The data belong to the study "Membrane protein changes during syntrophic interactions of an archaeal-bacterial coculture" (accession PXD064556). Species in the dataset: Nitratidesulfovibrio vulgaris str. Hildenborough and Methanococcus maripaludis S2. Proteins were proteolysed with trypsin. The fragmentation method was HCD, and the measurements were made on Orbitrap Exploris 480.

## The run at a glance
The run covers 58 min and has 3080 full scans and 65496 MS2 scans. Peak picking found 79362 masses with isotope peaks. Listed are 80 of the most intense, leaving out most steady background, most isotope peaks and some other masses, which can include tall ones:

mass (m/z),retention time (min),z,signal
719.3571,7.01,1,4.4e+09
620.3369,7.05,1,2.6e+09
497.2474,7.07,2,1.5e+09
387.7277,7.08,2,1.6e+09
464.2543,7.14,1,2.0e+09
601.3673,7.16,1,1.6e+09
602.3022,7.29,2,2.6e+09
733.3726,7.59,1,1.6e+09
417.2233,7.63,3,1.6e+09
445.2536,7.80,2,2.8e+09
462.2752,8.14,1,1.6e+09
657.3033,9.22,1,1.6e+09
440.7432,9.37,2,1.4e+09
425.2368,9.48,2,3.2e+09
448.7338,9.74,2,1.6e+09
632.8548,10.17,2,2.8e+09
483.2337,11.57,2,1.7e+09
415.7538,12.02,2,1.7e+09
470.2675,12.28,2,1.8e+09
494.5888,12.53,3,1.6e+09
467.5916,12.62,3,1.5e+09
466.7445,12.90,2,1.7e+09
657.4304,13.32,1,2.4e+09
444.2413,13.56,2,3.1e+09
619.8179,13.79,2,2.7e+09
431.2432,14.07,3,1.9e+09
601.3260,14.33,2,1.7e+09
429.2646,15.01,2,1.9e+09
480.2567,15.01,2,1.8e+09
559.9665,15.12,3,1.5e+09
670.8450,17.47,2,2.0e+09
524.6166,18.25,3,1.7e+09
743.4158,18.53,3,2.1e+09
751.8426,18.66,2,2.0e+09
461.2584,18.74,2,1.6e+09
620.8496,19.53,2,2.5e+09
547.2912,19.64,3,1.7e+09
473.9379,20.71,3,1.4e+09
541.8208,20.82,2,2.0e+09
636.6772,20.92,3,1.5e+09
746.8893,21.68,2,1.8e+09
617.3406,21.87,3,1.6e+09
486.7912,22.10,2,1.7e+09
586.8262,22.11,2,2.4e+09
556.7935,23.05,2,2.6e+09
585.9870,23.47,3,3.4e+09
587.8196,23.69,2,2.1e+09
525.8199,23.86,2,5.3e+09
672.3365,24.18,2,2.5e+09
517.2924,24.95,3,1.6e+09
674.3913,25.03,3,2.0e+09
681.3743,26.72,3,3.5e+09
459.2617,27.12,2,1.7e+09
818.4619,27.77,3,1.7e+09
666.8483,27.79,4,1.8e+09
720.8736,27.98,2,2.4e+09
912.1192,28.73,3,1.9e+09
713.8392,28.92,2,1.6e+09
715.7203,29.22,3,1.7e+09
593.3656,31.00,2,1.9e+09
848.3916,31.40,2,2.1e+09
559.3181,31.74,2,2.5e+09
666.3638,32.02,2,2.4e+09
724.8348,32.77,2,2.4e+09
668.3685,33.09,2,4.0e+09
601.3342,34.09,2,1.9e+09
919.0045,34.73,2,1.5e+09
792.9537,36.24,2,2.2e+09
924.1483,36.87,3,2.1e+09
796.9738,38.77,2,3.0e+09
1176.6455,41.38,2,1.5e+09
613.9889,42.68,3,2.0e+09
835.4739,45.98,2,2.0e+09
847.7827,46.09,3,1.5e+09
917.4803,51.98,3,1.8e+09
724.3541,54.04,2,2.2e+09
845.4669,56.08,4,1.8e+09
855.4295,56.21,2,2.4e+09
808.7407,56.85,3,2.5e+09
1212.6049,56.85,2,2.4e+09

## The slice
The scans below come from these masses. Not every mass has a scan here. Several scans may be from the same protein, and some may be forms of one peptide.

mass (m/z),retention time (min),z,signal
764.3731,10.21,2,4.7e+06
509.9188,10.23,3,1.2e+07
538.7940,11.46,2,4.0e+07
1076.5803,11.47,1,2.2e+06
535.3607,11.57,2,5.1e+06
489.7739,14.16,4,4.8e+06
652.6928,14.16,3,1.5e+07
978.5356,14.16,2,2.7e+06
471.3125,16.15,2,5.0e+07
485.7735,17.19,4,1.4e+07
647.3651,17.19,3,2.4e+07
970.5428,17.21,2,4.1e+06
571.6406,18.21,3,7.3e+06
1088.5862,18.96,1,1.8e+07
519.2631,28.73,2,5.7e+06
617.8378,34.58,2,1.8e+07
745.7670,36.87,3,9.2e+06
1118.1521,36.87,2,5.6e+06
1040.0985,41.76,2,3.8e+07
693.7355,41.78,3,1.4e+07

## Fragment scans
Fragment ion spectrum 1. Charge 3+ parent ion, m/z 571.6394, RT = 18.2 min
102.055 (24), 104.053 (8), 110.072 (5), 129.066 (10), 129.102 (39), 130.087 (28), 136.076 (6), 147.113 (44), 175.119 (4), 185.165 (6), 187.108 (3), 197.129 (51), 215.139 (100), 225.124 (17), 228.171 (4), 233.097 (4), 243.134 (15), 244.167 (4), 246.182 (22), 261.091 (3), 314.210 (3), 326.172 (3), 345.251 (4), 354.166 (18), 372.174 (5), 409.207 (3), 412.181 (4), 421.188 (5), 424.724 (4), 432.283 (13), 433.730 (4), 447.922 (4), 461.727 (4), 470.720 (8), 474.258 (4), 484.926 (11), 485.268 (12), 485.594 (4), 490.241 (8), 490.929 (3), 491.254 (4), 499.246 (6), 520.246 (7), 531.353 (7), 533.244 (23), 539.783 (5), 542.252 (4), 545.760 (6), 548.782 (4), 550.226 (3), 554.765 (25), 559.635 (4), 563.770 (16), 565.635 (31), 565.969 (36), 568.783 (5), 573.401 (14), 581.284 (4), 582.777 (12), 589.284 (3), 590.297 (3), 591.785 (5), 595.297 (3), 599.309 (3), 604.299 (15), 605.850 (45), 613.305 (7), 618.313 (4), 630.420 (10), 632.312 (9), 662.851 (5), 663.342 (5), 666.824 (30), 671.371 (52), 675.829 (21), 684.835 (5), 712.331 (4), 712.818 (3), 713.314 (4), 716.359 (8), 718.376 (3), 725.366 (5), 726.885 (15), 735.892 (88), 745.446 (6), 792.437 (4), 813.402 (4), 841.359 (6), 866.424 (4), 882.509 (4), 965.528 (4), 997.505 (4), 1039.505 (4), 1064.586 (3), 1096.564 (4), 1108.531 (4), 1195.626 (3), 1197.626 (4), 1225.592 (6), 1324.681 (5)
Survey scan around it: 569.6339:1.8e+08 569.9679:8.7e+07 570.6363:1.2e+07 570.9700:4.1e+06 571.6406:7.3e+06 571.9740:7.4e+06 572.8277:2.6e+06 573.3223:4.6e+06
Sequences that fit:
#1 EIEMATRHDVVSVVK	almost certain, 99%
Source protein: Adenylosuccinate lyase (purB, Q6LYM0)
Assignments:
- y1, 147.113
- y2, 246.182
- y3, 345.251
- y4, 432.283
- y5, 531.353
- y6, 630.420
- y7, 745.446
- y8, 882.509
- y11++, 605.850
- y12++, 671.371
- y13++, 735.892
- y13+++, 490.929
- y14++, 792.437
- b2, 243.134
- b3, 372.174
- b9++, 542.252
- b10++, 591.785
- b12++, 684.835
- y1-H2O, 129.102
- y1-NH3, 130.087
- y2-H2O, 228.171
- y12-NH3++, 662.851
- y13-H2O++, 726.885
- b2-H2O, 225.124
- b3-H2O, 354.166
- b7-H2O, 813.402
- b9-H2O++, 533.244
- b10-H2O++, 582.777
- b11-H2O++, 632.312
- b12-H2O++, 675.829
- b13-H2O++, 725.366
- a1, 102.055
- a2, 215.139
- precursor-H2O+++, 565.635
- precursor-NH3+++, 565.969
- VS internal, 187.108
- EM-CO internal, 233.097
- EM internal, 261.091
- M immonium, 104.053
- H immonium, 110.072

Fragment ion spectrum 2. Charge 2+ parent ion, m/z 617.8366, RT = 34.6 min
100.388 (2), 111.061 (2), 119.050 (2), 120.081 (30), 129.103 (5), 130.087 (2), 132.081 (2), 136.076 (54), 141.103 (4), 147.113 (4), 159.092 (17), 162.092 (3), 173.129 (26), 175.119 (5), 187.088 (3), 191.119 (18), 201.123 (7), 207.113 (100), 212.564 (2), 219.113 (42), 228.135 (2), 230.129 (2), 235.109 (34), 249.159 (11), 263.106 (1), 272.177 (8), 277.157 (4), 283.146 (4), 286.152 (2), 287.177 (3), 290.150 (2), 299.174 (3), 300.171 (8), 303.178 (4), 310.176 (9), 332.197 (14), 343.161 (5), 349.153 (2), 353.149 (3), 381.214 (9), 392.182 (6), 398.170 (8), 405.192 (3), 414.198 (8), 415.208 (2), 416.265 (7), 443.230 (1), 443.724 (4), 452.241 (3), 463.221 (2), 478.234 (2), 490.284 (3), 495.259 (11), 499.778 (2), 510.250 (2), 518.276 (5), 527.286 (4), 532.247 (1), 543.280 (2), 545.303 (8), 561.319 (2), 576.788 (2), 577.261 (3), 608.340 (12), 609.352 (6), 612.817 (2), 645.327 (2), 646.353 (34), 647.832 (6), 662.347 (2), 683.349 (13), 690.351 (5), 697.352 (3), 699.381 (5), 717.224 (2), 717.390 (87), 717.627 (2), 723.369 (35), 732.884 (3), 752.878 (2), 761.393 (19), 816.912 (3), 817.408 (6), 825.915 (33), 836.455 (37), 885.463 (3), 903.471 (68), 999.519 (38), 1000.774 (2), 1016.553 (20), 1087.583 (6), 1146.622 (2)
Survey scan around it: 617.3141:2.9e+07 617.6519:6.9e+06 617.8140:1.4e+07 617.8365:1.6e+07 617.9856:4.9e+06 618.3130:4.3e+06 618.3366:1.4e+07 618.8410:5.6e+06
Sequences that fit:
#1 FALWATEIQR	almost certain, 99%
Source protein: Adenylosuccinate lyase (purB, Q6LYM0)
Assignments:
- y1, 175.119
- y2, 303.178
- y3, 416.265
- y4, 545.303
- y5, 646.353
- y6, 717.390
- y7, 903.471
- y7++, 452.241
- y8, 1016.553
- y9, 1087.583
- b2, 219.113
- b3, 332.197
- b4, 518.276
- y2-NH3, 286.152
- y6-H2O, 699.381
- y7-H2O, 885.463
- y7-H2O++, 443.230
- y7-NH3++, 443.724
- y8-NH3, 999.519
- y8-H2O++, 499.778
- a2, 191.119
- a4, 490.284
- LW-CO internal, 272.177
- LW internal, 300.171
- F immonium, 120.081
- W immonium, 159.092

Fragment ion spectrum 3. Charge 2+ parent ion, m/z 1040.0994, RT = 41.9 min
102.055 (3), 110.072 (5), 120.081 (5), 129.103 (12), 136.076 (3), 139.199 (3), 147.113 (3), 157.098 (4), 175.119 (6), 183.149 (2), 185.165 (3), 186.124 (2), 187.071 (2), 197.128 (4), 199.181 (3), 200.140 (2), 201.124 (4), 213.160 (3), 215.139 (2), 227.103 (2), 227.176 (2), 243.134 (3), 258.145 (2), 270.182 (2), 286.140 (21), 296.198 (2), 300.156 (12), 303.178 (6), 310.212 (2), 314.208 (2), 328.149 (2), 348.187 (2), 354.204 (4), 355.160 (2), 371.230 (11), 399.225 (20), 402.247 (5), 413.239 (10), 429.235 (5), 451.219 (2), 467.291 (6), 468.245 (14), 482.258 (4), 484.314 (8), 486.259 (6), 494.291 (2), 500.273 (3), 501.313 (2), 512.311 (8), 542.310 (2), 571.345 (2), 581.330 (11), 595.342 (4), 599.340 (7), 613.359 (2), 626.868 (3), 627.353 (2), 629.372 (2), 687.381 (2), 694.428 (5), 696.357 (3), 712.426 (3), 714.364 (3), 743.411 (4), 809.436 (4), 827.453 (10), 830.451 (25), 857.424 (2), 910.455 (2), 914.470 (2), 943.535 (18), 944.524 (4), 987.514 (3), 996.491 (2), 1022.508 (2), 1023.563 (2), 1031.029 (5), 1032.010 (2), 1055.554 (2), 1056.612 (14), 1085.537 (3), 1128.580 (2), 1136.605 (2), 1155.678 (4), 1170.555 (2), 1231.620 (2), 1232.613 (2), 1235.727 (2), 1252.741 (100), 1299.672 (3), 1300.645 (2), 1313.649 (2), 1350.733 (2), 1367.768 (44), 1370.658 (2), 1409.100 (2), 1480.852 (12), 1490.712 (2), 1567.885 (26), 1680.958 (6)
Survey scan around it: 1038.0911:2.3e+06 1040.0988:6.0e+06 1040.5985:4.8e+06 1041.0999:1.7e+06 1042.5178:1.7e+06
Sequences that fit:
#1 VGEILSLDPVLISNQVVQR	almost certain, 99%
Source protein: Adenylosuccinate lyase (purB, Q6LYM0)
Assignments:
- y1, 175.119
- y2, 303.178
- y3, 402.247
- y4, 501.313
- y5, 629.372
- y6, 743.411
- y7, 830.451
- y8, 943.535
- y9, 1056.612
- y10, 1155.678
- y11, 1252.741
- y11++, 626.868
- y12, 1367.768
- y13, 1480.852
- y14, 1567.885
- y15, 1680.958
- b2, 157.098
- b3, 286.140
- b4, 399.225
- b5, 512.311
- b6, 599.340
- b7, 712.426
- b8, 827.453
- y12-NH3, 1350.733
- b6-H2O, 581.330
- b8-H2O, 809.436
- a2, 129.103
- a3, 258.145
- a4, 371.230
- a5, 484.314
- a6, 571.345
- VL-CO internal, 185.165
- GE internal, 187.071
- PV internal, 197.128
- IL-CO internal, 199.181
- LS internal, 201.124
- VL internal, 213.160
- EI-CO internal, 215.139
- IL internal, 227.176
- EI internal, 243.134
- ILS-H2O internal, 296.198
- GEI internal, 300.156
- PVL internal, 310.212
- ILS internal, 314.208
- GEIL internal, 413.239
- LSLD internal, 429.235
- E immonium, 102.055

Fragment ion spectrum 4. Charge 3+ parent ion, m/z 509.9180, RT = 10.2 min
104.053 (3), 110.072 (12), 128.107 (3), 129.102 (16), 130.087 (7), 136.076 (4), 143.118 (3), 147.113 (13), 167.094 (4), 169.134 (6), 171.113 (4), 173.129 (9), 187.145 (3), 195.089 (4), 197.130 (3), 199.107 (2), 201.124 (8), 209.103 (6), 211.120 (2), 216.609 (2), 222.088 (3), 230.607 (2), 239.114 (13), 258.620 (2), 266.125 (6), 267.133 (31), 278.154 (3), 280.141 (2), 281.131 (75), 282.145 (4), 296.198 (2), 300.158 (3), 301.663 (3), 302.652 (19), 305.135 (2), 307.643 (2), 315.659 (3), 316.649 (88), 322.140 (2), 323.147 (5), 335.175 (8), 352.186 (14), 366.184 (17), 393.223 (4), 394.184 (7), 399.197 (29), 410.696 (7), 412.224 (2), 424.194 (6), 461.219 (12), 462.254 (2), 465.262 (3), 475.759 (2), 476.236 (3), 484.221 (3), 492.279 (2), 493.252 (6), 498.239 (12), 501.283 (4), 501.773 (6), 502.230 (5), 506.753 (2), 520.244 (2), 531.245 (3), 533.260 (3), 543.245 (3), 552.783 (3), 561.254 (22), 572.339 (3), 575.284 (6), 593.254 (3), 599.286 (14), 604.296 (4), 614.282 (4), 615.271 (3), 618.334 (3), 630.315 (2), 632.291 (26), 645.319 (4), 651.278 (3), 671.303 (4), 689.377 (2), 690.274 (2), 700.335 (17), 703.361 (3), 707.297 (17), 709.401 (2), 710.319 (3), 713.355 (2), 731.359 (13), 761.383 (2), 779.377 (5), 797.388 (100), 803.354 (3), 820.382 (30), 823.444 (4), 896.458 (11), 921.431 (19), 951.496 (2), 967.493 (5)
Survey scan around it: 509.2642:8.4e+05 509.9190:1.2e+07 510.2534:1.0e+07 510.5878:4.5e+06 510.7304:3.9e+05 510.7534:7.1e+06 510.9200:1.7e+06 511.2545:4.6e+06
Sequences that fit:
#1 THGQHAVPTTYGMK	almost certain, 99%
Source protein: Adenylosuccinate lyase (purB, Q6LYM0)
Assignments:
- y1, 147.113
- y2, 278.154
- y3, 335.175
- y4, 498.239
- y5, 599.286
- y6, 700.335
- y7, 797.388
- y7++, 399.197
- y8, 896.458
- y9, 967.493
- y10++, 552.783
- y12++, 645.319
- y13+++, 476.236
- b2, 239.114
- b4, 424.194
- b5, 561.254
- b5++, 281.131
- b6, 632.291
- b6++, 316.649
- b7, 731.359
- b7++, 366.184
- y1-H2O, 129.102
- y1-NH3, 130.087
- y7-H2O, 779.377
- b5-H2O, 543.245
- b6-H2O, 614.282
- b6-NH3, 615.271
- b6-H2O++, 307.643
- b7-H2O, 713.355
- b10-H2O++, 506.753
- a2, 211.120
- a5, 533.260
- a6, 604.296
- a7, 703.361
- AV-CO internal, 143.118
- HG-CO internal, 167.094
- VP-CO internal, 169.134
- AV internal, 171.113
- HG internal, 195.089
- VP internal, 197.130
- PT internal, 199.107
- HA internal, 209.103
- QH internal, 266.125
- PTT-H2O internal, 282.145
- PTT internal, 300.158
- TYG internal, 322.140
- HGQ internal, 323.147
- GQHA internal, 394.184
- PTTYG internal, 520.244
- PTTYGM internal, 651.278
- M immonium, 104.053
- H immonium, 110.072
- Y immonium, 136.076

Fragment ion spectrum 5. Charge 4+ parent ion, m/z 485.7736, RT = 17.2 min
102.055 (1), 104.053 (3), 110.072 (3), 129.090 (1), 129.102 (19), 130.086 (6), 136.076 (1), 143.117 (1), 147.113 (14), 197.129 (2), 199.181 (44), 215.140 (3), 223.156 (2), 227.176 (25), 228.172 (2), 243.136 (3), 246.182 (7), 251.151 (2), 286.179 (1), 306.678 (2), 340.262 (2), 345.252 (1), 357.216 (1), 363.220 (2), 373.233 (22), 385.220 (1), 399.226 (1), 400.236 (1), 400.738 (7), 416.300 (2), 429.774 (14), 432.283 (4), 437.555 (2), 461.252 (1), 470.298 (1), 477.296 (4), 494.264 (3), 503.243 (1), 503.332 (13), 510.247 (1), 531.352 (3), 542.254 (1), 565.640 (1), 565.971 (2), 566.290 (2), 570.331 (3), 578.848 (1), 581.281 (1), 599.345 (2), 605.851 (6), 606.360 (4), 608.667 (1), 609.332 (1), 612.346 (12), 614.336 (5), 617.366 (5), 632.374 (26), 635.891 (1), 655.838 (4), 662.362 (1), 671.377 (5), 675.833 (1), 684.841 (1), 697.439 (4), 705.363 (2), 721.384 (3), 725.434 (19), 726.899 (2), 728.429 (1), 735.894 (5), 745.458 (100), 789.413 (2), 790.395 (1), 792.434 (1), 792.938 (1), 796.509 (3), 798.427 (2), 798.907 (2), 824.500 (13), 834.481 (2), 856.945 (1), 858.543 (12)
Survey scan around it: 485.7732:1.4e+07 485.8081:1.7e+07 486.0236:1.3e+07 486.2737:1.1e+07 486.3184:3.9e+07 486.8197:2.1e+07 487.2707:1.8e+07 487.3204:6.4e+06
Against scan 1, this peptide measures about 227.17 Da heavier. Shared peaks include scan 1's y3, y4, y5, y7, y11++, y12++, y13++ and y14++. Shifted by that mass, divided by the ion's charge: scan 1's b2 to 470.298 (b4 here), b3 to 599.345 (b5 here), b9++ to 655.838 (b11++ here), b10++ to 705.363 (b12++ here), b12++ to 798.427 (b14++ here).
Sequences that fit:
#1 VKEIEMATRHDVVSVVK	almost certain, 99%
Source protein: Adenylosuccinate lyase (purB, Q6LYM0)
Assignments:
- y1, 147.113
- y2, 246.182
- y3, 345.252
- y4, 432.283
- y5, 531.352
- y7, 745.458
- y7++, 373.233
- y10++, 570.331
- y11++, 605.851
- y12++, 671.377
- y13++, 735.894
- y14++, 792.434
- y15++, 856.945
- y16+++, 614.336
- b2, 228.172
- b3, 357.216
- b4, 470.298
- b5, 599.345
- b11++, 655.838
- b11+++, 437.555
- b12++, 705.363
- b14++, 798.427
- b15+++, 565.640
- y1-H2O, 129.102
- y1-NH3, 130.086
- y7-NH3, 728.429
- y12-H2O++, 662.362
- y13-H2O++, 726.899
- b14-H2O++, 789.413
- EI-CO internal, 215.140
- EI internal, 243.136
- VVS internal, 286.179
- TRHD internal, 510.247
- E immonium, 102.055
- M immonium, 104.053
- H immonium, 110.072
- b15+++ M+1, 565.971
- y14++ M+1, 792.938
Another precursor seems to contribute: IILESIRK, charge 2, m/z 486.32; its peaks: b2 227.176, b3 340.262, y3 416.300, y4 503.332, y5 632.374, y7 858.543

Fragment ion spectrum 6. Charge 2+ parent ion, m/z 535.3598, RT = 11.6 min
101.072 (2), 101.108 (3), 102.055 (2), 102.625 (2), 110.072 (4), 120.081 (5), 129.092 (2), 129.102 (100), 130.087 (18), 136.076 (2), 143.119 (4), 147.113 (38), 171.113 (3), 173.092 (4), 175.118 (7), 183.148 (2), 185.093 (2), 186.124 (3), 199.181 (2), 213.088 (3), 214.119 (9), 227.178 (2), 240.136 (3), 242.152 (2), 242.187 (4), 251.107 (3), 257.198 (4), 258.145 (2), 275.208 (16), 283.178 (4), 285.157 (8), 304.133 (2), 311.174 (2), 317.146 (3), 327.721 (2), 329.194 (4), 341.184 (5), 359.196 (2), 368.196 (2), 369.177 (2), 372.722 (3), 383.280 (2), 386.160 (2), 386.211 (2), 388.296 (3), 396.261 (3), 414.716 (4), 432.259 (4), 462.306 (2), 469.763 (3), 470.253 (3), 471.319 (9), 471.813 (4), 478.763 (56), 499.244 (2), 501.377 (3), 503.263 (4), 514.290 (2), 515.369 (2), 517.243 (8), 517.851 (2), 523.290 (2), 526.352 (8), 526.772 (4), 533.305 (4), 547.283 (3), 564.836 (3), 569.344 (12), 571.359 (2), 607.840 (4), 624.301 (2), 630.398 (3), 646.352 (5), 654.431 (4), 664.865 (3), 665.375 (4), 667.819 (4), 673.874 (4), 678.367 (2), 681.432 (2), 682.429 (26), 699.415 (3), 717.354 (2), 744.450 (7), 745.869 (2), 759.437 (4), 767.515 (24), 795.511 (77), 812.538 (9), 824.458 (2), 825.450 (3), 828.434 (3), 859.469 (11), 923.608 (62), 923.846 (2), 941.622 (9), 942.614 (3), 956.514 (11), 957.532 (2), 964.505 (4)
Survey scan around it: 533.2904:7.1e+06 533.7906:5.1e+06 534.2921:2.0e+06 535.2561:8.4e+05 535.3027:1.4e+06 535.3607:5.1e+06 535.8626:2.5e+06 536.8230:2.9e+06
Sequences that fit:
#1 ILRGELLKK	almost certain, 99%
Source protein: Adenylosuccinate lyase (purB, Q6LYM0)
Assignments:
- y1, 147.113
- y2, 275.208
- y3, 388.296
- y4, 501.377
- b2, 227.178
- b3, 383.280
- b5, 569.344
- b6, 682.429
- b7, 795.511
- b8, 923.608
- b8++, 462.306
- y1-H2O, 129.102
- y1-NH3, 130.087
- y2-H2O, 257.198
- a2, 199.181
- a6, 654.431
- a7, 767.515
- precursor-H2O++, 526.352
- K immonium, 101.108
- E immonium, 102.055
Another precursor seems to contribute: IPDNDVIRK, charge 2, m/z 535.30; its peaks: y4 515.369, y5 630.398, y7 859.469, y8 956.514

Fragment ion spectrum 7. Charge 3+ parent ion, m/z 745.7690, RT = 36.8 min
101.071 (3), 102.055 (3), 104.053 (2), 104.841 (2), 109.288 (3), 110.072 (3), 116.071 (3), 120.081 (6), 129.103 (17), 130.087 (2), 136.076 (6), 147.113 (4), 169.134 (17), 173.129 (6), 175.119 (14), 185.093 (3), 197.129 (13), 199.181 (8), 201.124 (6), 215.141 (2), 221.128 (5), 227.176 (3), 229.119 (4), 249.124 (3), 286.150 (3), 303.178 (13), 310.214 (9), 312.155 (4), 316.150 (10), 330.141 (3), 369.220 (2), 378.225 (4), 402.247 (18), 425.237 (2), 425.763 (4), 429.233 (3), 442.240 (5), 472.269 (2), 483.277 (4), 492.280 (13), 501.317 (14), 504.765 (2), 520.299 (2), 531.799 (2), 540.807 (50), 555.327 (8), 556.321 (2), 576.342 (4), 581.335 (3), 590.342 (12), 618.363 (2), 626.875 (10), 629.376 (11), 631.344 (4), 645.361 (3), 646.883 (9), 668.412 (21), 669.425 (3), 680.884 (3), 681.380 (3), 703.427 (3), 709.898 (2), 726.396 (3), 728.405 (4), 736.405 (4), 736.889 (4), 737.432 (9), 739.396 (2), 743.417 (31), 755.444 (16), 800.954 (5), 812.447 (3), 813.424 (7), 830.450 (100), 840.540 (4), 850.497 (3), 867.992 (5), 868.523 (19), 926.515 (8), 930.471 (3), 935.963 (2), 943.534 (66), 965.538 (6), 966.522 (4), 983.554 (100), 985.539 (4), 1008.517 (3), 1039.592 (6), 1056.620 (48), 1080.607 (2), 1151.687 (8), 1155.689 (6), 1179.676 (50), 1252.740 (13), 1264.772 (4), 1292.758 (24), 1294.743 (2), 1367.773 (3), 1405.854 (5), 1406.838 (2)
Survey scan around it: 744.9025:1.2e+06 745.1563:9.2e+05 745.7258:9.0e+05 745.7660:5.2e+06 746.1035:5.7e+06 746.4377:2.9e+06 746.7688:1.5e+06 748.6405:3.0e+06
Against scan 3, this peptide measures about 156.10 Da heavier. Shared peaks include that scan's y6, y7, y8, y9, y10, y11, y11++ and y12. Moved by the same mass: that scan's b3 to 442.240 (b4 here), b4 to 555.327 (b5 here), b5 to 668.412 (b6 here), b6 to 755.444 (b7 here), b7 to 868.523 (b8 here).
Sequences that fit:
#1 RVGEILSLDPVLISNQVVQR	almost certain, 99%
Source protein: Adenylosuccinate lyase (purB, Q6LYM0)
Assignments:
- y1, 175.119
- y2, 303.178
- y3, 402.247
- y4, 501.317
- y5, 629.376
- y6, 743.417
- y7, 830.450
- y8, 943.534
- y8++, 472.269
- y9, 1056.620
- y10, 1155.689
- y11, 1252.740
- y11++, 626.875
- y12, 1367.773
- b4, 442.240
- b5, 555.327
- b6, 668.412
- b7, 755.444
- b7++, 378.225
- b8, 868.523
- b9, 983.554
- b9++, 492.280
- b10, 1080.607
- b10++, 540.807
- b11, 1179.676
- b11++, 590.342
- b12, 1292.758
- b12++, 646.883
- b13, 1405.854
- b13++, 703.427
- b16++, 867.992
- y2-NH3, 286.150
- y6-NH3, 726.396
- y7-H2O, 812.447
- y7-NH3, 813.424
- y8-NH3, 926.515
- y9-NH3, 1039.592
- y9-NH3++, 520.299
- y11-NH3++, 618.363
- b2-NH3++, 120.081
- b7-H2O, 737.432
- b7-H2O++, 369.220
- b8-H2O++, 425.763
- b9-H2O, 965.538
- b9-NH3, 966.522
- b9-H2O++, 483.277
- b10-H2O++, 531.799
- b11-H2O++, 581.335
- a11, 1151.687
- a12, 1264.772
- PV-CO internal, 169.134
- LS-CO internal, 173.129
- PV internal, 197.129
- IL-CO internal, 199.181
- LS internal, 201.124
- IL internal, 227.176
- LD internal, 229.119
- PVL internal, 310.214
- DPV internal, 312.155
- SLD internal, 316.150
- SNQ internal, 330.141
- LDPV internal, 425.237
- LSLD internal, 429.233
- Q immonium, 101.071
- E immonium, 102.055

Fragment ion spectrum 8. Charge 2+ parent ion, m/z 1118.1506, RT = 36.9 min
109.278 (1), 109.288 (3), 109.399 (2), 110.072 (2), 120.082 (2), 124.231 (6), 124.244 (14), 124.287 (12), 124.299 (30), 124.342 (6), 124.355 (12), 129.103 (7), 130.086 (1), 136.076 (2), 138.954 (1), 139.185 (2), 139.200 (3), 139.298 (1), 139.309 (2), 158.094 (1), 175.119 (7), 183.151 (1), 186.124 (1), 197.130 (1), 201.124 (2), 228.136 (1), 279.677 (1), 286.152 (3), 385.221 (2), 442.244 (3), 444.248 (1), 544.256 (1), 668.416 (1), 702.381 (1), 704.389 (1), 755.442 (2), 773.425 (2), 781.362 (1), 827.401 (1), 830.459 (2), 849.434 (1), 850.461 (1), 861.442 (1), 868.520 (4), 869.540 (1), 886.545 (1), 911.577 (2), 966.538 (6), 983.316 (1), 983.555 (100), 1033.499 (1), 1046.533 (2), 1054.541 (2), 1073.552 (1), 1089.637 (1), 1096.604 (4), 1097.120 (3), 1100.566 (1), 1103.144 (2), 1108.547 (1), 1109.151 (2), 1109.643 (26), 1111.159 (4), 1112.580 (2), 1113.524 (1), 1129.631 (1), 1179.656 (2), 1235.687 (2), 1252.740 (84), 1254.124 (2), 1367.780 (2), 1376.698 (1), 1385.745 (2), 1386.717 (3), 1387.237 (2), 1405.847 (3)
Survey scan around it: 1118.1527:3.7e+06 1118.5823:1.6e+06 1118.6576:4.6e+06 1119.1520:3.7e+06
Same neutral mass as scan 7, at another charge and at about the same time. The peaks in common include scan 7's b8, b9, b11, b13, y1, y7, y11 and y12.
Sequences that fit:
#1 RVGEILSLDPVLISNQVVQR	highly likely, 90%
Source protein: Adenylosuccinate lyase (purB, Q6LYM0)
Assignments:
- y1, 175.119
- y7, 830.459
- y11, 1252.740
- y12, 1367.780
- b4, 442.244
- b6, 668.416
- b7, 755.442
- b8, 868.520
- b9, 983.555
- b11, 1179.656
- b13, 1405.847
- y1-NH3, 158.094
- y2-NH3, 286.152
- y3-NH3, 385.221
- y11-NH3, 1235.687
- b9-NH3, 966.538
- precursor-H2O++, 1109.151
- precursor-NH3++, 1109.643
- PV internal, 197.130
- LS internal, 201.124
- QV internal, 228.136

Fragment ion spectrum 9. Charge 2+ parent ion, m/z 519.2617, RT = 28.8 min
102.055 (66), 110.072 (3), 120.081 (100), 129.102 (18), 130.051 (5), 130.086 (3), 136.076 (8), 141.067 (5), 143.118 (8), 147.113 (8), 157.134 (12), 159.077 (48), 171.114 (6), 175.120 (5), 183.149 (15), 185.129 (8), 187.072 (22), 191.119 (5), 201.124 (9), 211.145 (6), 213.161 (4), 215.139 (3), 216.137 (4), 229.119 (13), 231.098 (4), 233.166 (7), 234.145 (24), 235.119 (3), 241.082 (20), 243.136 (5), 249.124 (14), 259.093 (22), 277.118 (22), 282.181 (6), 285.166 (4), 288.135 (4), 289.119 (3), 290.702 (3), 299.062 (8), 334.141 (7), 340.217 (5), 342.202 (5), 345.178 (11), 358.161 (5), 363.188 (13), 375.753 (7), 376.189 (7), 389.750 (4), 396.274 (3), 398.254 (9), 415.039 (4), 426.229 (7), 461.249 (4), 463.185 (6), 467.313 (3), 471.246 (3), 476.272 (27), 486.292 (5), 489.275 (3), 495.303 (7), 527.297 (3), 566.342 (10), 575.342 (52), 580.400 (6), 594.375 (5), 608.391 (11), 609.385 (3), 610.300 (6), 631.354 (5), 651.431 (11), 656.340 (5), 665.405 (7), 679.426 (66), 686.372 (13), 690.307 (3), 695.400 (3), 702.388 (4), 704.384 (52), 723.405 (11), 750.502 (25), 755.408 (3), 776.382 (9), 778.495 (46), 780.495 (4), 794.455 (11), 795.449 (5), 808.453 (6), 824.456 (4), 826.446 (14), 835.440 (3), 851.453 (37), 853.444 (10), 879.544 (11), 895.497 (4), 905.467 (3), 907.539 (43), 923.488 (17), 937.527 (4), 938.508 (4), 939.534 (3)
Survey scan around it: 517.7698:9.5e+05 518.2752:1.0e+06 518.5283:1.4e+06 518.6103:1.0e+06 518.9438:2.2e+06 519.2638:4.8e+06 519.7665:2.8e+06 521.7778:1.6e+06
Sequences that fit:
#1 DAFEVLESK	almost certain, 99%
Source protein: Adenylosuccinate lyase (purB, Q6LYM0)
Assignments:
- y1, 147.113
- y2, 234.145
- y3, 363.188
- y4, 476.272
- y5, 575.342
- y6, 704.384
- y7, 851.453
- y7++, 426.229
- b2, 187.072
- b3, 334.141
- b4, 463.185
- y1-H2O, 129.102
- y1-NH3, 130.086
- y2-H2O, 216.137
- y3-H2O, 345.178
- y6-H2O, 686.372
- y8-NH3, 905.467
- a2, 159.077
- EVL internal, 342.202
- FEV internal, 376.189
- EVLE internal, 471.246
- FEVL internal, 489.275
- E immonium, 102.055
- F immonium, 120.081

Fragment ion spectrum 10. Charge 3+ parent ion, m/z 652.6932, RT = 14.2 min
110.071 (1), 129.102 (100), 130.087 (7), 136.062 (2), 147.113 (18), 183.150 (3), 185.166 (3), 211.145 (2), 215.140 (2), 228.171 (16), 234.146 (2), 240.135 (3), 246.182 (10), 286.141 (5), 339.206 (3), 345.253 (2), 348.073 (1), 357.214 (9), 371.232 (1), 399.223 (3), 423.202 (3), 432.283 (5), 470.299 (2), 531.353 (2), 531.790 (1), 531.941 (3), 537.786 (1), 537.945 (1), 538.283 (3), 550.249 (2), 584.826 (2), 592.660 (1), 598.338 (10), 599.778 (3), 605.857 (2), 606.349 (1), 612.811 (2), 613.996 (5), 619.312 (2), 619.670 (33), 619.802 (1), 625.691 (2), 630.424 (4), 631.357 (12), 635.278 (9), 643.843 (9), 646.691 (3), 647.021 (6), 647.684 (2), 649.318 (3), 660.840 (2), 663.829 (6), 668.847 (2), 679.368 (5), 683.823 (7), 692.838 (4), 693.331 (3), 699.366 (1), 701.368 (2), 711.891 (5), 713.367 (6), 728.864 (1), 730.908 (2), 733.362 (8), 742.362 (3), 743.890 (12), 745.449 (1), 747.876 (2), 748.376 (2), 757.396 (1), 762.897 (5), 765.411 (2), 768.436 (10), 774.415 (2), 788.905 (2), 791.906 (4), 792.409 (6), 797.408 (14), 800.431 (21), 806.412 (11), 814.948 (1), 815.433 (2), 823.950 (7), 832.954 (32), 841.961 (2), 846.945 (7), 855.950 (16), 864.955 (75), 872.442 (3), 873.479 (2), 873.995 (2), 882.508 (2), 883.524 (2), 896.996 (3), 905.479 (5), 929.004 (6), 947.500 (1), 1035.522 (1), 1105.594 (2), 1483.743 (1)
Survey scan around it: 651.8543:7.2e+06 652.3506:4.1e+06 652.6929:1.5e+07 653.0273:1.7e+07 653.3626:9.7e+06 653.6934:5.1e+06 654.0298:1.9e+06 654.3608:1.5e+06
Compared with scan 5, this peptide measures about 15.99 Da heavier. Recurring here: scan 5's b4, y1, y2, y3, y4, y5, y7 and y11++. Shifted by that mass, divided by the ion's charge: scan 5's b11++ to 663.829, b12++ to 713.367, b14++ to 806.412, y12++ to 679.368, y13++ to 743.890.
Sequences that fit:
#1 VKEIEM(ox)ATRHDVVSVVK	almost certain, 99%
Source protein: Adenylosuccinate lyase (purB, Q6LYM0)
Assignments:
- y1, 147.113
- y2, 246.182
- y3, 345.253
- y4, 432.283
- y5, 531.353
- y6, 630.424
- y7, 745.449
- y8, 882.508
- y11++, 605.857
- y12++, 679.368
- y13++, 743.890
- y14++, 800.431
- y15++, 864.955
- y16++, 929.004
- y16+++, 619.670
- b2, 228.171
- b3, 357.214
- b4, 470.299
- b9++, 537.786
- b11++, 663.829
- b12++, 713.367
- b13++, 762.897
- b14++, 806.412
- b15++, 855.950
- b16++, 905.479
- y1-H2O, 129.102
- y1-NH3, 130.087
- y13-CH4SO++, 711.891
- y14-CH4SO++, 768.436
- y15-CH4SO++, 832.954
- b2-NH3, 211.145
- b3-H2O, 339.206
- b14-H2O++, 797.408
- b15-H2O++, 846.945
- precursor-CH4SO+++, 631.357
- precursor-H2O+++, 646.691
- precursor-NH3+++, 647.021
- KEI internal, 371.232
- H immonium, 110.071

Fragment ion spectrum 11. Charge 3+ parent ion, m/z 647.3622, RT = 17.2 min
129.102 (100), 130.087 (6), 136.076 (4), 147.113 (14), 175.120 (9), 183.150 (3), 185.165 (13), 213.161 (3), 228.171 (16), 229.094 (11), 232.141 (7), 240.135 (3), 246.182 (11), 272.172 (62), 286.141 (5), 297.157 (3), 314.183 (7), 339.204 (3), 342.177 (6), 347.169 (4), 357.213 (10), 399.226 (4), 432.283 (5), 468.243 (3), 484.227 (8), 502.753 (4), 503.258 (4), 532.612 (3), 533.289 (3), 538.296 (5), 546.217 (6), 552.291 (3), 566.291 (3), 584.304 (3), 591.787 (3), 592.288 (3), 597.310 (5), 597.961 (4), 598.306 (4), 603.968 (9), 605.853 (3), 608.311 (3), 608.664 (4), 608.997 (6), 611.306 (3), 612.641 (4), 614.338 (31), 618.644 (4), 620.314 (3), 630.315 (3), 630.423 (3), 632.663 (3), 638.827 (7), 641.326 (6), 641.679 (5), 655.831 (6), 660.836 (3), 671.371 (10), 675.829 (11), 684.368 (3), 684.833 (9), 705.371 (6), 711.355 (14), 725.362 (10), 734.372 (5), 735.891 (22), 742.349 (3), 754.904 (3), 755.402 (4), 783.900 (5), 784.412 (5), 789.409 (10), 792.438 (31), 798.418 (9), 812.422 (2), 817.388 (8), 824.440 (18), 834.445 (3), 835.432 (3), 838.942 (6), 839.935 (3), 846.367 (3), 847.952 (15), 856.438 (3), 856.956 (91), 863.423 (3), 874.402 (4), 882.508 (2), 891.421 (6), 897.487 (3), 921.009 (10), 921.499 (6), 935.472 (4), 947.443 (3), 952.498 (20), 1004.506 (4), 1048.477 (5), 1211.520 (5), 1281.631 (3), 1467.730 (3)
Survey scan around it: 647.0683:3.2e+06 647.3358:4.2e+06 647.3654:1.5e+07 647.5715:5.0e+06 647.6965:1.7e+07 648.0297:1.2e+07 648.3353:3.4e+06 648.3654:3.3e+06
Same neutral mass as scan 5, in a different charge state and at about the same time. The peaks in common include scan 5's y2, y4, y11++, y12++, y13++, y14++, y15++ and y16+++.
Sequences that fit:
#1 VKEIEMATRHDVVSVVK	almost certain, 99%
Source protein: Adenylosuccinate lyase (purB, Q6LYM0)
Assignments:
- y1, 147.113
- y2, 246.182
- y4, 432.283
- y6, 630.423
- y8, 882.508
- y11++, 605.853
- y12++, 671.371
- y13++, 735.891
- y14++, 792.438
- y15++, 856.956
- y16++, 921.009
- y16+++, 614.338
- b2, 228.171
- b3, 357.213
- b11++, 655.831
- b12++, 705.371
- b13++, 754.904
- b14++, 798.418
- b15++, 847.952
- b16++, 897.487
- y1-H2O, 129.102
- y1-NH3, 130.087
- b3-H2O, 339.204
- b14-H2O++, 789.409
- b15-H2O++, 838.942
- precursor-NH3+++, 641.679
- b13++ M+1, 755.402
Another precursor seems to contribute: GGNIQLNLHDGR, charge 2, m/z 647.34; its peaks: y1 175.120, b3 229.094, y2 232.141, b4 342.177, y3 347.169, y4 484.227, y5 597.310, y6 711.355, y7 824.440, y8 952.498

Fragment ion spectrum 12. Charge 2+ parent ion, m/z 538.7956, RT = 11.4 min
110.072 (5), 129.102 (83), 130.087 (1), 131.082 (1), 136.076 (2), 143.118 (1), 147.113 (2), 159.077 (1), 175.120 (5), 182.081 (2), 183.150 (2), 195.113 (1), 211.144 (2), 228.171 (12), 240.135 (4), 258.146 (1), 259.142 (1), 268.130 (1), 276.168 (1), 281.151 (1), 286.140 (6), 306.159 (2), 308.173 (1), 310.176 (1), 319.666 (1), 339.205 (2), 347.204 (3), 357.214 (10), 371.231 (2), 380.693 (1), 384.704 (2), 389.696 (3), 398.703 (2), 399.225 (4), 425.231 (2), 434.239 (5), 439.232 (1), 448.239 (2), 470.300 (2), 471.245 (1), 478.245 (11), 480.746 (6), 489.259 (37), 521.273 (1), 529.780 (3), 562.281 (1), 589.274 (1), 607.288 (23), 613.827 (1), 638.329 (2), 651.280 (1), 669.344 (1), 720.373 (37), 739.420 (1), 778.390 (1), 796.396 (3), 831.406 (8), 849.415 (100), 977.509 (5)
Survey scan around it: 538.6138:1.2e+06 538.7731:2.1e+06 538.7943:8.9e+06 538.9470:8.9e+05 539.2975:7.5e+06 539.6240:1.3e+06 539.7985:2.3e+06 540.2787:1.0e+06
Against scan 11, this peptide measures about 863.49 Da lighter. The peaks in common include that scan's b2 and b3. Shifted by that mass, divided by the ion's charge: that scan's y16++ to 489.259 (y8++ here).
Sequences that fit:
#1 VKEIEMATR	almost certain, 99%
Source protein: Adenylosuccinate lyase (purB, Q6LYM0)
Assignments:
- y1, 175.120
- y2, 276.168
- y3, 347.204
- y4, 478.245
- y5, 607.288
- y6, 720.373
- y7, 849.415
- y8, 977.509
- y8++, 489.259
- b2, 228.171
- b3, 357.214
- b4, 470.300
- y2-NH3, 259.142
- y5-H2O, 589.274
- y7-H2O, 831.406
- y8-NH3++, 480.746
- b2-NH3, 211.144
- b3-H2O, 339.205
- KE-H2O internal, 240.135
- KE internal, 258.146
- KEI internal, 371.231

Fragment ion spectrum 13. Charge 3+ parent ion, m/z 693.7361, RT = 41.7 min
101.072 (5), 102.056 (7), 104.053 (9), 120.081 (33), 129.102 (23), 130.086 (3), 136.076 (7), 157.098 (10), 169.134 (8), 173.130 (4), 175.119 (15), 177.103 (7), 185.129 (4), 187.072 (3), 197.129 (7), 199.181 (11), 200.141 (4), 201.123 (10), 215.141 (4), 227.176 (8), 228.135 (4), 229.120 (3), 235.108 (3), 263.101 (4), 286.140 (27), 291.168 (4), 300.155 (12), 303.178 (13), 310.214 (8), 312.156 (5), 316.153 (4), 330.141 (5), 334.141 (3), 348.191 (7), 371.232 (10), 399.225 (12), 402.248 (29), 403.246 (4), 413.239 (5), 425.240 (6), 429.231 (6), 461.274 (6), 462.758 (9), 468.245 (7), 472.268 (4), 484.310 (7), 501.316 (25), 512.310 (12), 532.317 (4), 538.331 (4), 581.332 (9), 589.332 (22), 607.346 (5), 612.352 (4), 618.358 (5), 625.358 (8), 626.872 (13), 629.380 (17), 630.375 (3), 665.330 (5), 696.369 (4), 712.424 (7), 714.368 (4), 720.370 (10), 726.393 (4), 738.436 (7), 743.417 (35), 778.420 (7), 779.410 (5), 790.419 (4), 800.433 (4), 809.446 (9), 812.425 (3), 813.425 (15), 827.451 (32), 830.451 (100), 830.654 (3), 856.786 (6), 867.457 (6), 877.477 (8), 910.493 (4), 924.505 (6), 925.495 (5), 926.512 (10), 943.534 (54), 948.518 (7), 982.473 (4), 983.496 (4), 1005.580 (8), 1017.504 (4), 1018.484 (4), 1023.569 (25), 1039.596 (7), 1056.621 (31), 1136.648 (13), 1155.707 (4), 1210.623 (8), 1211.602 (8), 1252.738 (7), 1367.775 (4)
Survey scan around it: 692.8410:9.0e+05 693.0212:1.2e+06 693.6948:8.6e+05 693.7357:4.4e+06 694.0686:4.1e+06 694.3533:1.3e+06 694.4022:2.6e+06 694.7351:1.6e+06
The same neutral mass as scan 3, at another charge and at about the same time. Shared peaks include that scan's y5, y6, y7, y8, y9, y11, y11++ and y12.
Sequences that fit:
#1 VGEILSLDPVLISNQVVQR	almost certain, 99%
Source protein: Adenylosuccinate lyase (purB, Q6LYM0)
Assignments:
- y1, 175.119
- y2, 303.178
- y3, 402.248
- y4, 501.316
- y5, 629.380
- y6, 743.417
- y7, 830.451
- y8, 943.534
- y8++, 472.268
- y9, 1056.621
- y11, 1252.738
- y11++, 626.872
- y12, 1367.775
- b2, 157.098
- b3, 286.140
- b4, 399.225
- b5, 512.310
- b7, 712.424
- b8, 827.451
- b9, 924.505
- b10, 1023.569
- b11, 1136.648
- y5-NH3, 612.352
- y6-NH3, 726.393
- y7-NH3, 813.425
- y8-NH3, 926.512
- y9-NH3, 1039.596
- y11-NH3++, 618.358
- b6-H2O, 581.332
- b8-H2O, 809.446
- a2, 129.102
- a4, 371.232
- a5, 484.310
- PV-CO internal, 169.134
- LS-CO internal, 173.130
- GE internal, 187.072
- PV internal, 197.129
- QV-CO internal, 200.141
- LS internal, 201.123
- QV internal, 228.135
- LD internal, 229.120
- GEI internal, 300.155
- PVL internal, 310.214
- DPV internal, 312.156
- SLD internal, 316.153
- SNQ internal, 330.141
- GEIL internal, 413.239
- LDPV internal, 425.240
- Q immonium, 101.072
- E immonium, 102.056
Another precursor seems to contribute: ILEDHGIVAFDFMGAIGSGK, charge 3, m/z 693.02; its peaks: b2 227.176, y3 291.168, y4 348.191, y5 461.274, y7 589.332, b6 665.330, y8 720.370, b8 877.477, b9 948.518, y10 982.473

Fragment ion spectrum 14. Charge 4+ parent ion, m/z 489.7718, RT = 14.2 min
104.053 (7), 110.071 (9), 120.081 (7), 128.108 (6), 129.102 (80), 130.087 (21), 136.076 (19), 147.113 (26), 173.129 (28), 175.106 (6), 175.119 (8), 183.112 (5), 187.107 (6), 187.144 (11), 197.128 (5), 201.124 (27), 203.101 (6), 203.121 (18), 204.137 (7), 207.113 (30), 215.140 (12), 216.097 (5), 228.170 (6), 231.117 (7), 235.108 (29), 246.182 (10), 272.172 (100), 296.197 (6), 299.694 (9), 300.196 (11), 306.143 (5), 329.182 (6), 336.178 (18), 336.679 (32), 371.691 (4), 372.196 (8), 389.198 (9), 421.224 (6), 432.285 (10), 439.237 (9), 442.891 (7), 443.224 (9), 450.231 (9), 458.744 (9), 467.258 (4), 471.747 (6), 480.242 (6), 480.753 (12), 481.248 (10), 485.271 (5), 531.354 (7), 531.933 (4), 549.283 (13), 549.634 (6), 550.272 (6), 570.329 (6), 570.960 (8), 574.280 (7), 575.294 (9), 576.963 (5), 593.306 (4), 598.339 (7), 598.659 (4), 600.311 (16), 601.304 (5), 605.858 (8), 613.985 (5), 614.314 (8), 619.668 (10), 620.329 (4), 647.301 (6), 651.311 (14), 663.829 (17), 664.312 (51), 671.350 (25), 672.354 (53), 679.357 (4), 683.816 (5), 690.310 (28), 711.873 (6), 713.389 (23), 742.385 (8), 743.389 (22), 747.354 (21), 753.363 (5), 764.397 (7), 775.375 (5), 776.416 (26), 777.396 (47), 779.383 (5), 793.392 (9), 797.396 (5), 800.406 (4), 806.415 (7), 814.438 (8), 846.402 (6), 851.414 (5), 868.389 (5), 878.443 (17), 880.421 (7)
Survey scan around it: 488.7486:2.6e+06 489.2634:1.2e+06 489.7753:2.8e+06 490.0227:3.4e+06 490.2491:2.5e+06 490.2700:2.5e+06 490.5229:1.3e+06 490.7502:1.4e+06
Same neutral mass as scan 10, in a different charge state and at about the same time. The peaks in common include that scan's b14++, y1, y2, y4, y5, y11++, y12++ and y16+++.
Sequences that fit:
#1 VKEIEM(ox)ATRHDVVSVVK	almost certain, 99%
Source protein: Adenylosuccinate lyase (purB, Q6LYM0)
Assignments:
- y1, 147.113
- y2, 246.182
- y3++, 173.129
- y4, 432.285
- y5, 531.354
- y10++, 570.329
- y11++, 605.858
- y12++, 679.357
- y15+++, 576.963
- y16+++, 619.668
- b2, 228.170
- b11++, 663.829
- b11+++, 442.891
- b14++, 806.415
- b15+++, 570.960
- y1-H2O, 129.102
- y1-NH3, 130.087
- b14-H2O++, 797.396
- precursor-H2O++++, 485.271
- M immonium, 104.053
- H immonium, 110.071
- b11+++ M+1, 443.224

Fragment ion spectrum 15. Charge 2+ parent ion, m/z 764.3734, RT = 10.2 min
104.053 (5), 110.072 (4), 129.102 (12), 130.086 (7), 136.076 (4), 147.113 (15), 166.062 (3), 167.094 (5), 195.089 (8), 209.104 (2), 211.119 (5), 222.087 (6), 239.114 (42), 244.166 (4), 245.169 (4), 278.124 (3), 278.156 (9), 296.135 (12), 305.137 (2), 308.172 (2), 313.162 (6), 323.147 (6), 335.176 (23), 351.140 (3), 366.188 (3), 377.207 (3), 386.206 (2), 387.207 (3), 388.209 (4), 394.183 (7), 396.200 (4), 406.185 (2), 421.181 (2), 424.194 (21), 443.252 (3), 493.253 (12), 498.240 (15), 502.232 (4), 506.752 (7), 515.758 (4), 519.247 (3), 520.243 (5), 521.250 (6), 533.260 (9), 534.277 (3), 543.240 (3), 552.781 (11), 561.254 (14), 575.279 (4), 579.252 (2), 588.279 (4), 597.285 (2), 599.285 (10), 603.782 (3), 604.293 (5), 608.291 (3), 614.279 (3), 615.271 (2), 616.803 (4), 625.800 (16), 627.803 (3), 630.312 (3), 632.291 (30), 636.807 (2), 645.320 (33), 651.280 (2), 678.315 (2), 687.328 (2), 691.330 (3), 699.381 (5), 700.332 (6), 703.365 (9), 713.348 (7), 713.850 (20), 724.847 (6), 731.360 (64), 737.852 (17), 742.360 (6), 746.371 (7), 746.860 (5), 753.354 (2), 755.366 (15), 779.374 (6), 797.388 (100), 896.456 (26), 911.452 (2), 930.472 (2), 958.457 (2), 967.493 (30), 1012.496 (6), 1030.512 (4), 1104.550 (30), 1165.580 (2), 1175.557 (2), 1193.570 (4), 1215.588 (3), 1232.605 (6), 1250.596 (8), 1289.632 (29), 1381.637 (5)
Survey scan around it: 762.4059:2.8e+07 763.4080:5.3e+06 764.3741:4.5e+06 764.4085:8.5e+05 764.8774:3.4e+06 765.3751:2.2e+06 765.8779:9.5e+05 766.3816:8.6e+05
Same neutral mass as scan 4, at another charge and at about the same time. The peaks in common include scan 4's y4, y5, y6, y7, y8, y9, y10++ and y12++.
Sequences that fit:
#1 THGQHAVPTTYGMK	almost certain, 99%
Source protein: Adenylosuccinate lyase (purB, Q6LYM0)
Assignments:
- y1, 147.113
- y2, 278.156
- y3, 335.176
- y4, 498.240
- y5, 599.285
- y6, 700.332
- y7, 797.388
- y8, 896.456
- y9, 967.493
- y10, 1104.550
- y10++, 552.781
- y11, 1232.605
- y11++, 616.803
- y12, 1289.632
- y12++, 645.320
- y13++, 713.850
- b2, 239.114
- b3, 296.135
- b4, 424.194
- b5, 561.254
- b6, 632.291
- b7, 731.360
- b7++, 366.188
- b10, 1030.512
- b10++, 515.758
- b11, 1193.570
- b11++, 597.285
- b12, 1250.596
- b12++, 625.800
- b13, 1381.637
- y1-H2O, 129.102
- y1-NH3, 130.086
- y7-H2O, 779.374
- y11-NH3, 1215.588
- y11-NH3++, 608.291
- y12-NH3++, 636.807
- b3-H2O, 278.124
- b4-H2O, 406.185
- b5-H2O, 543.240
- b6-H2O, 614.279
- b6-NH3, 615.271
- b7-H2O, 713.348
- b9-H2O, 911.452
- b10-H2O, 1012.496
- b10-H2O++, 506.752
- b11-H2O, 1175.557
- b11-H2O++, 588.279
- a2, 211.119
- a4, 396.200
- a5, 533.260
- a6, 604.293
- a7, 703.365
- a11, 1165.580
- precursor-H2O++, 755.366
- HG-CO internal, 167.094
- HG internal, 195.089
- HA internal, 209.104
- HAV internal, 308.172
- HGQ internal, 323.147
- GQHA internal, 394.183
- PTTYG internal, 520.243
- PTTYGM internal, 651.280
- M immonium, 104.053
- H immonium, 110.072
- Y immonium, 136.076

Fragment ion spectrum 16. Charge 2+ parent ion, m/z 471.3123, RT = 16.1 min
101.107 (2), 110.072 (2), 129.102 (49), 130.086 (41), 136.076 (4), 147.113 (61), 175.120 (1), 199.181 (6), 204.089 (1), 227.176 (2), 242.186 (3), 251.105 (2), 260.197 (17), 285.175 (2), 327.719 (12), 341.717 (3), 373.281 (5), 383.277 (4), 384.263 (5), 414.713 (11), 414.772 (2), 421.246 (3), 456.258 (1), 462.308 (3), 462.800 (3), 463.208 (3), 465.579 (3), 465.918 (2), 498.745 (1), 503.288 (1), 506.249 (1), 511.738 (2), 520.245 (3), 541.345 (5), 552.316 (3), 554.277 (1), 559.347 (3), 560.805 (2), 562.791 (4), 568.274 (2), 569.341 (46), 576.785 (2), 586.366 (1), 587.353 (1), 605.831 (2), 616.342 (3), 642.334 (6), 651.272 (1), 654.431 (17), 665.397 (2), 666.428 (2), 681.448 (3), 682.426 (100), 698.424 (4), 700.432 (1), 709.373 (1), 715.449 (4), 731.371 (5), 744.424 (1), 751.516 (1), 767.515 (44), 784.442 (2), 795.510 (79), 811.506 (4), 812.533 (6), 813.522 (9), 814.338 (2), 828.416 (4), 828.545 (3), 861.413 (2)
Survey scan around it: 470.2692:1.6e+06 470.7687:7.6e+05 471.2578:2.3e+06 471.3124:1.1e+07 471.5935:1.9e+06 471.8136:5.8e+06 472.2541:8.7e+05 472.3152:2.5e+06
Compared with scan 6, the neutral mass is about 128.09 Da lighter. Shared peaks include scan 6's b2, b3, b5, b6, b7 and y1. Moved by the same mass: scan 6's y3 to 260.197 (y2 here), y4 to 373.281 (y3 here).
Sequences that fit:
#1 ILRGELLK	almost certain, 99%
Source protein: Adenylosuccinate lyase (purB, Q6LYM0)
Assignments:
- y1, 147.113
- y2, 260.197
- y3, 373.281
- y5, 559.347
- y6, 715.449
- y7++, 414.772
- b2, 227.176
- b3, 383.277
- b5, 569.341
- b5++, 285.175
- b6, 682.426
- b6++, 341.717
- b7, 795.510
- y1-H2O, 129.102
- y1-NH3, 130.086
- y2-H2O, 242.186
- y6-NH3, 698.424
- y7-NH3, 811.506
- b5-NH3, 552.316
- b6-NH3, 665.397
- a2, 199.181
- a5, 541.345
- a6, 654.431
- a7, 767.515
- precursor-H2O++, 462.308
- precursor-NH3++, 462.800
- LRGE internal, 456.258
- K immonium, 101.107

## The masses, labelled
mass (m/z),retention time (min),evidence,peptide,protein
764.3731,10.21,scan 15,THGQHAVPTTYGMK,purB
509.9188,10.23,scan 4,THGQHAVPTTYGMK,purB
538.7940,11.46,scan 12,VKEIEMATR,purB
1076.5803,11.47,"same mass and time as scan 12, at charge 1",VKEIEMATR,purB
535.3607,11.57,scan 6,ILRGELLKK,purB
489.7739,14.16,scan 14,VKEIEM(ox)ATRHDVVSVVK,purB
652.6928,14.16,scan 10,VKEIEM(ox)ATRHDVVSVVK,purB
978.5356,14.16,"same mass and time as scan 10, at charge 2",VKEIEM(ox)ATRHDVVSVVK,purB
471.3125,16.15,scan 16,ILRGELLK,purB
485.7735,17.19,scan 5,VKEIEMATRHDVVSVVK,purB
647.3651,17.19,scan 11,VKEIEMATRHDVVSVVK,purB
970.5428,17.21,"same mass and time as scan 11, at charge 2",VKEIEMATRHDVVSVVK,purB
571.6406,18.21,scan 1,EIEMATRHDVVSVVK,purB
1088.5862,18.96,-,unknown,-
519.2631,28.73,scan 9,DAFEVLESK,purB
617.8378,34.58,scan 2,FALWATEIQR,purB
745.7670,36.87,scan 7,RVGEILSLDPVLISNQVVQR,purB
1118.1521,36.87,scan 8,RVGEILSLDPVLISNQVVQR,purB
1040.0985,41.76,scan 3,VGEILSLDPVLISNQVVQR,purB
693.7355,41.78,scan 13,VGEILSLDPVLISNQVVQR,purB

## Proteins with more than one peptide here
- Scans 1, 2, 3, 4, 5, 6, 7, 8, 9, 10, 11, 12, 13, 14, 15 and 16: 10 peptides of Adenylosuccinate lyase (purB, Q6LYM0). These scans cover residues 67-83, 117-125, 128-136, 149-172 and 209-228 of its 449 residues.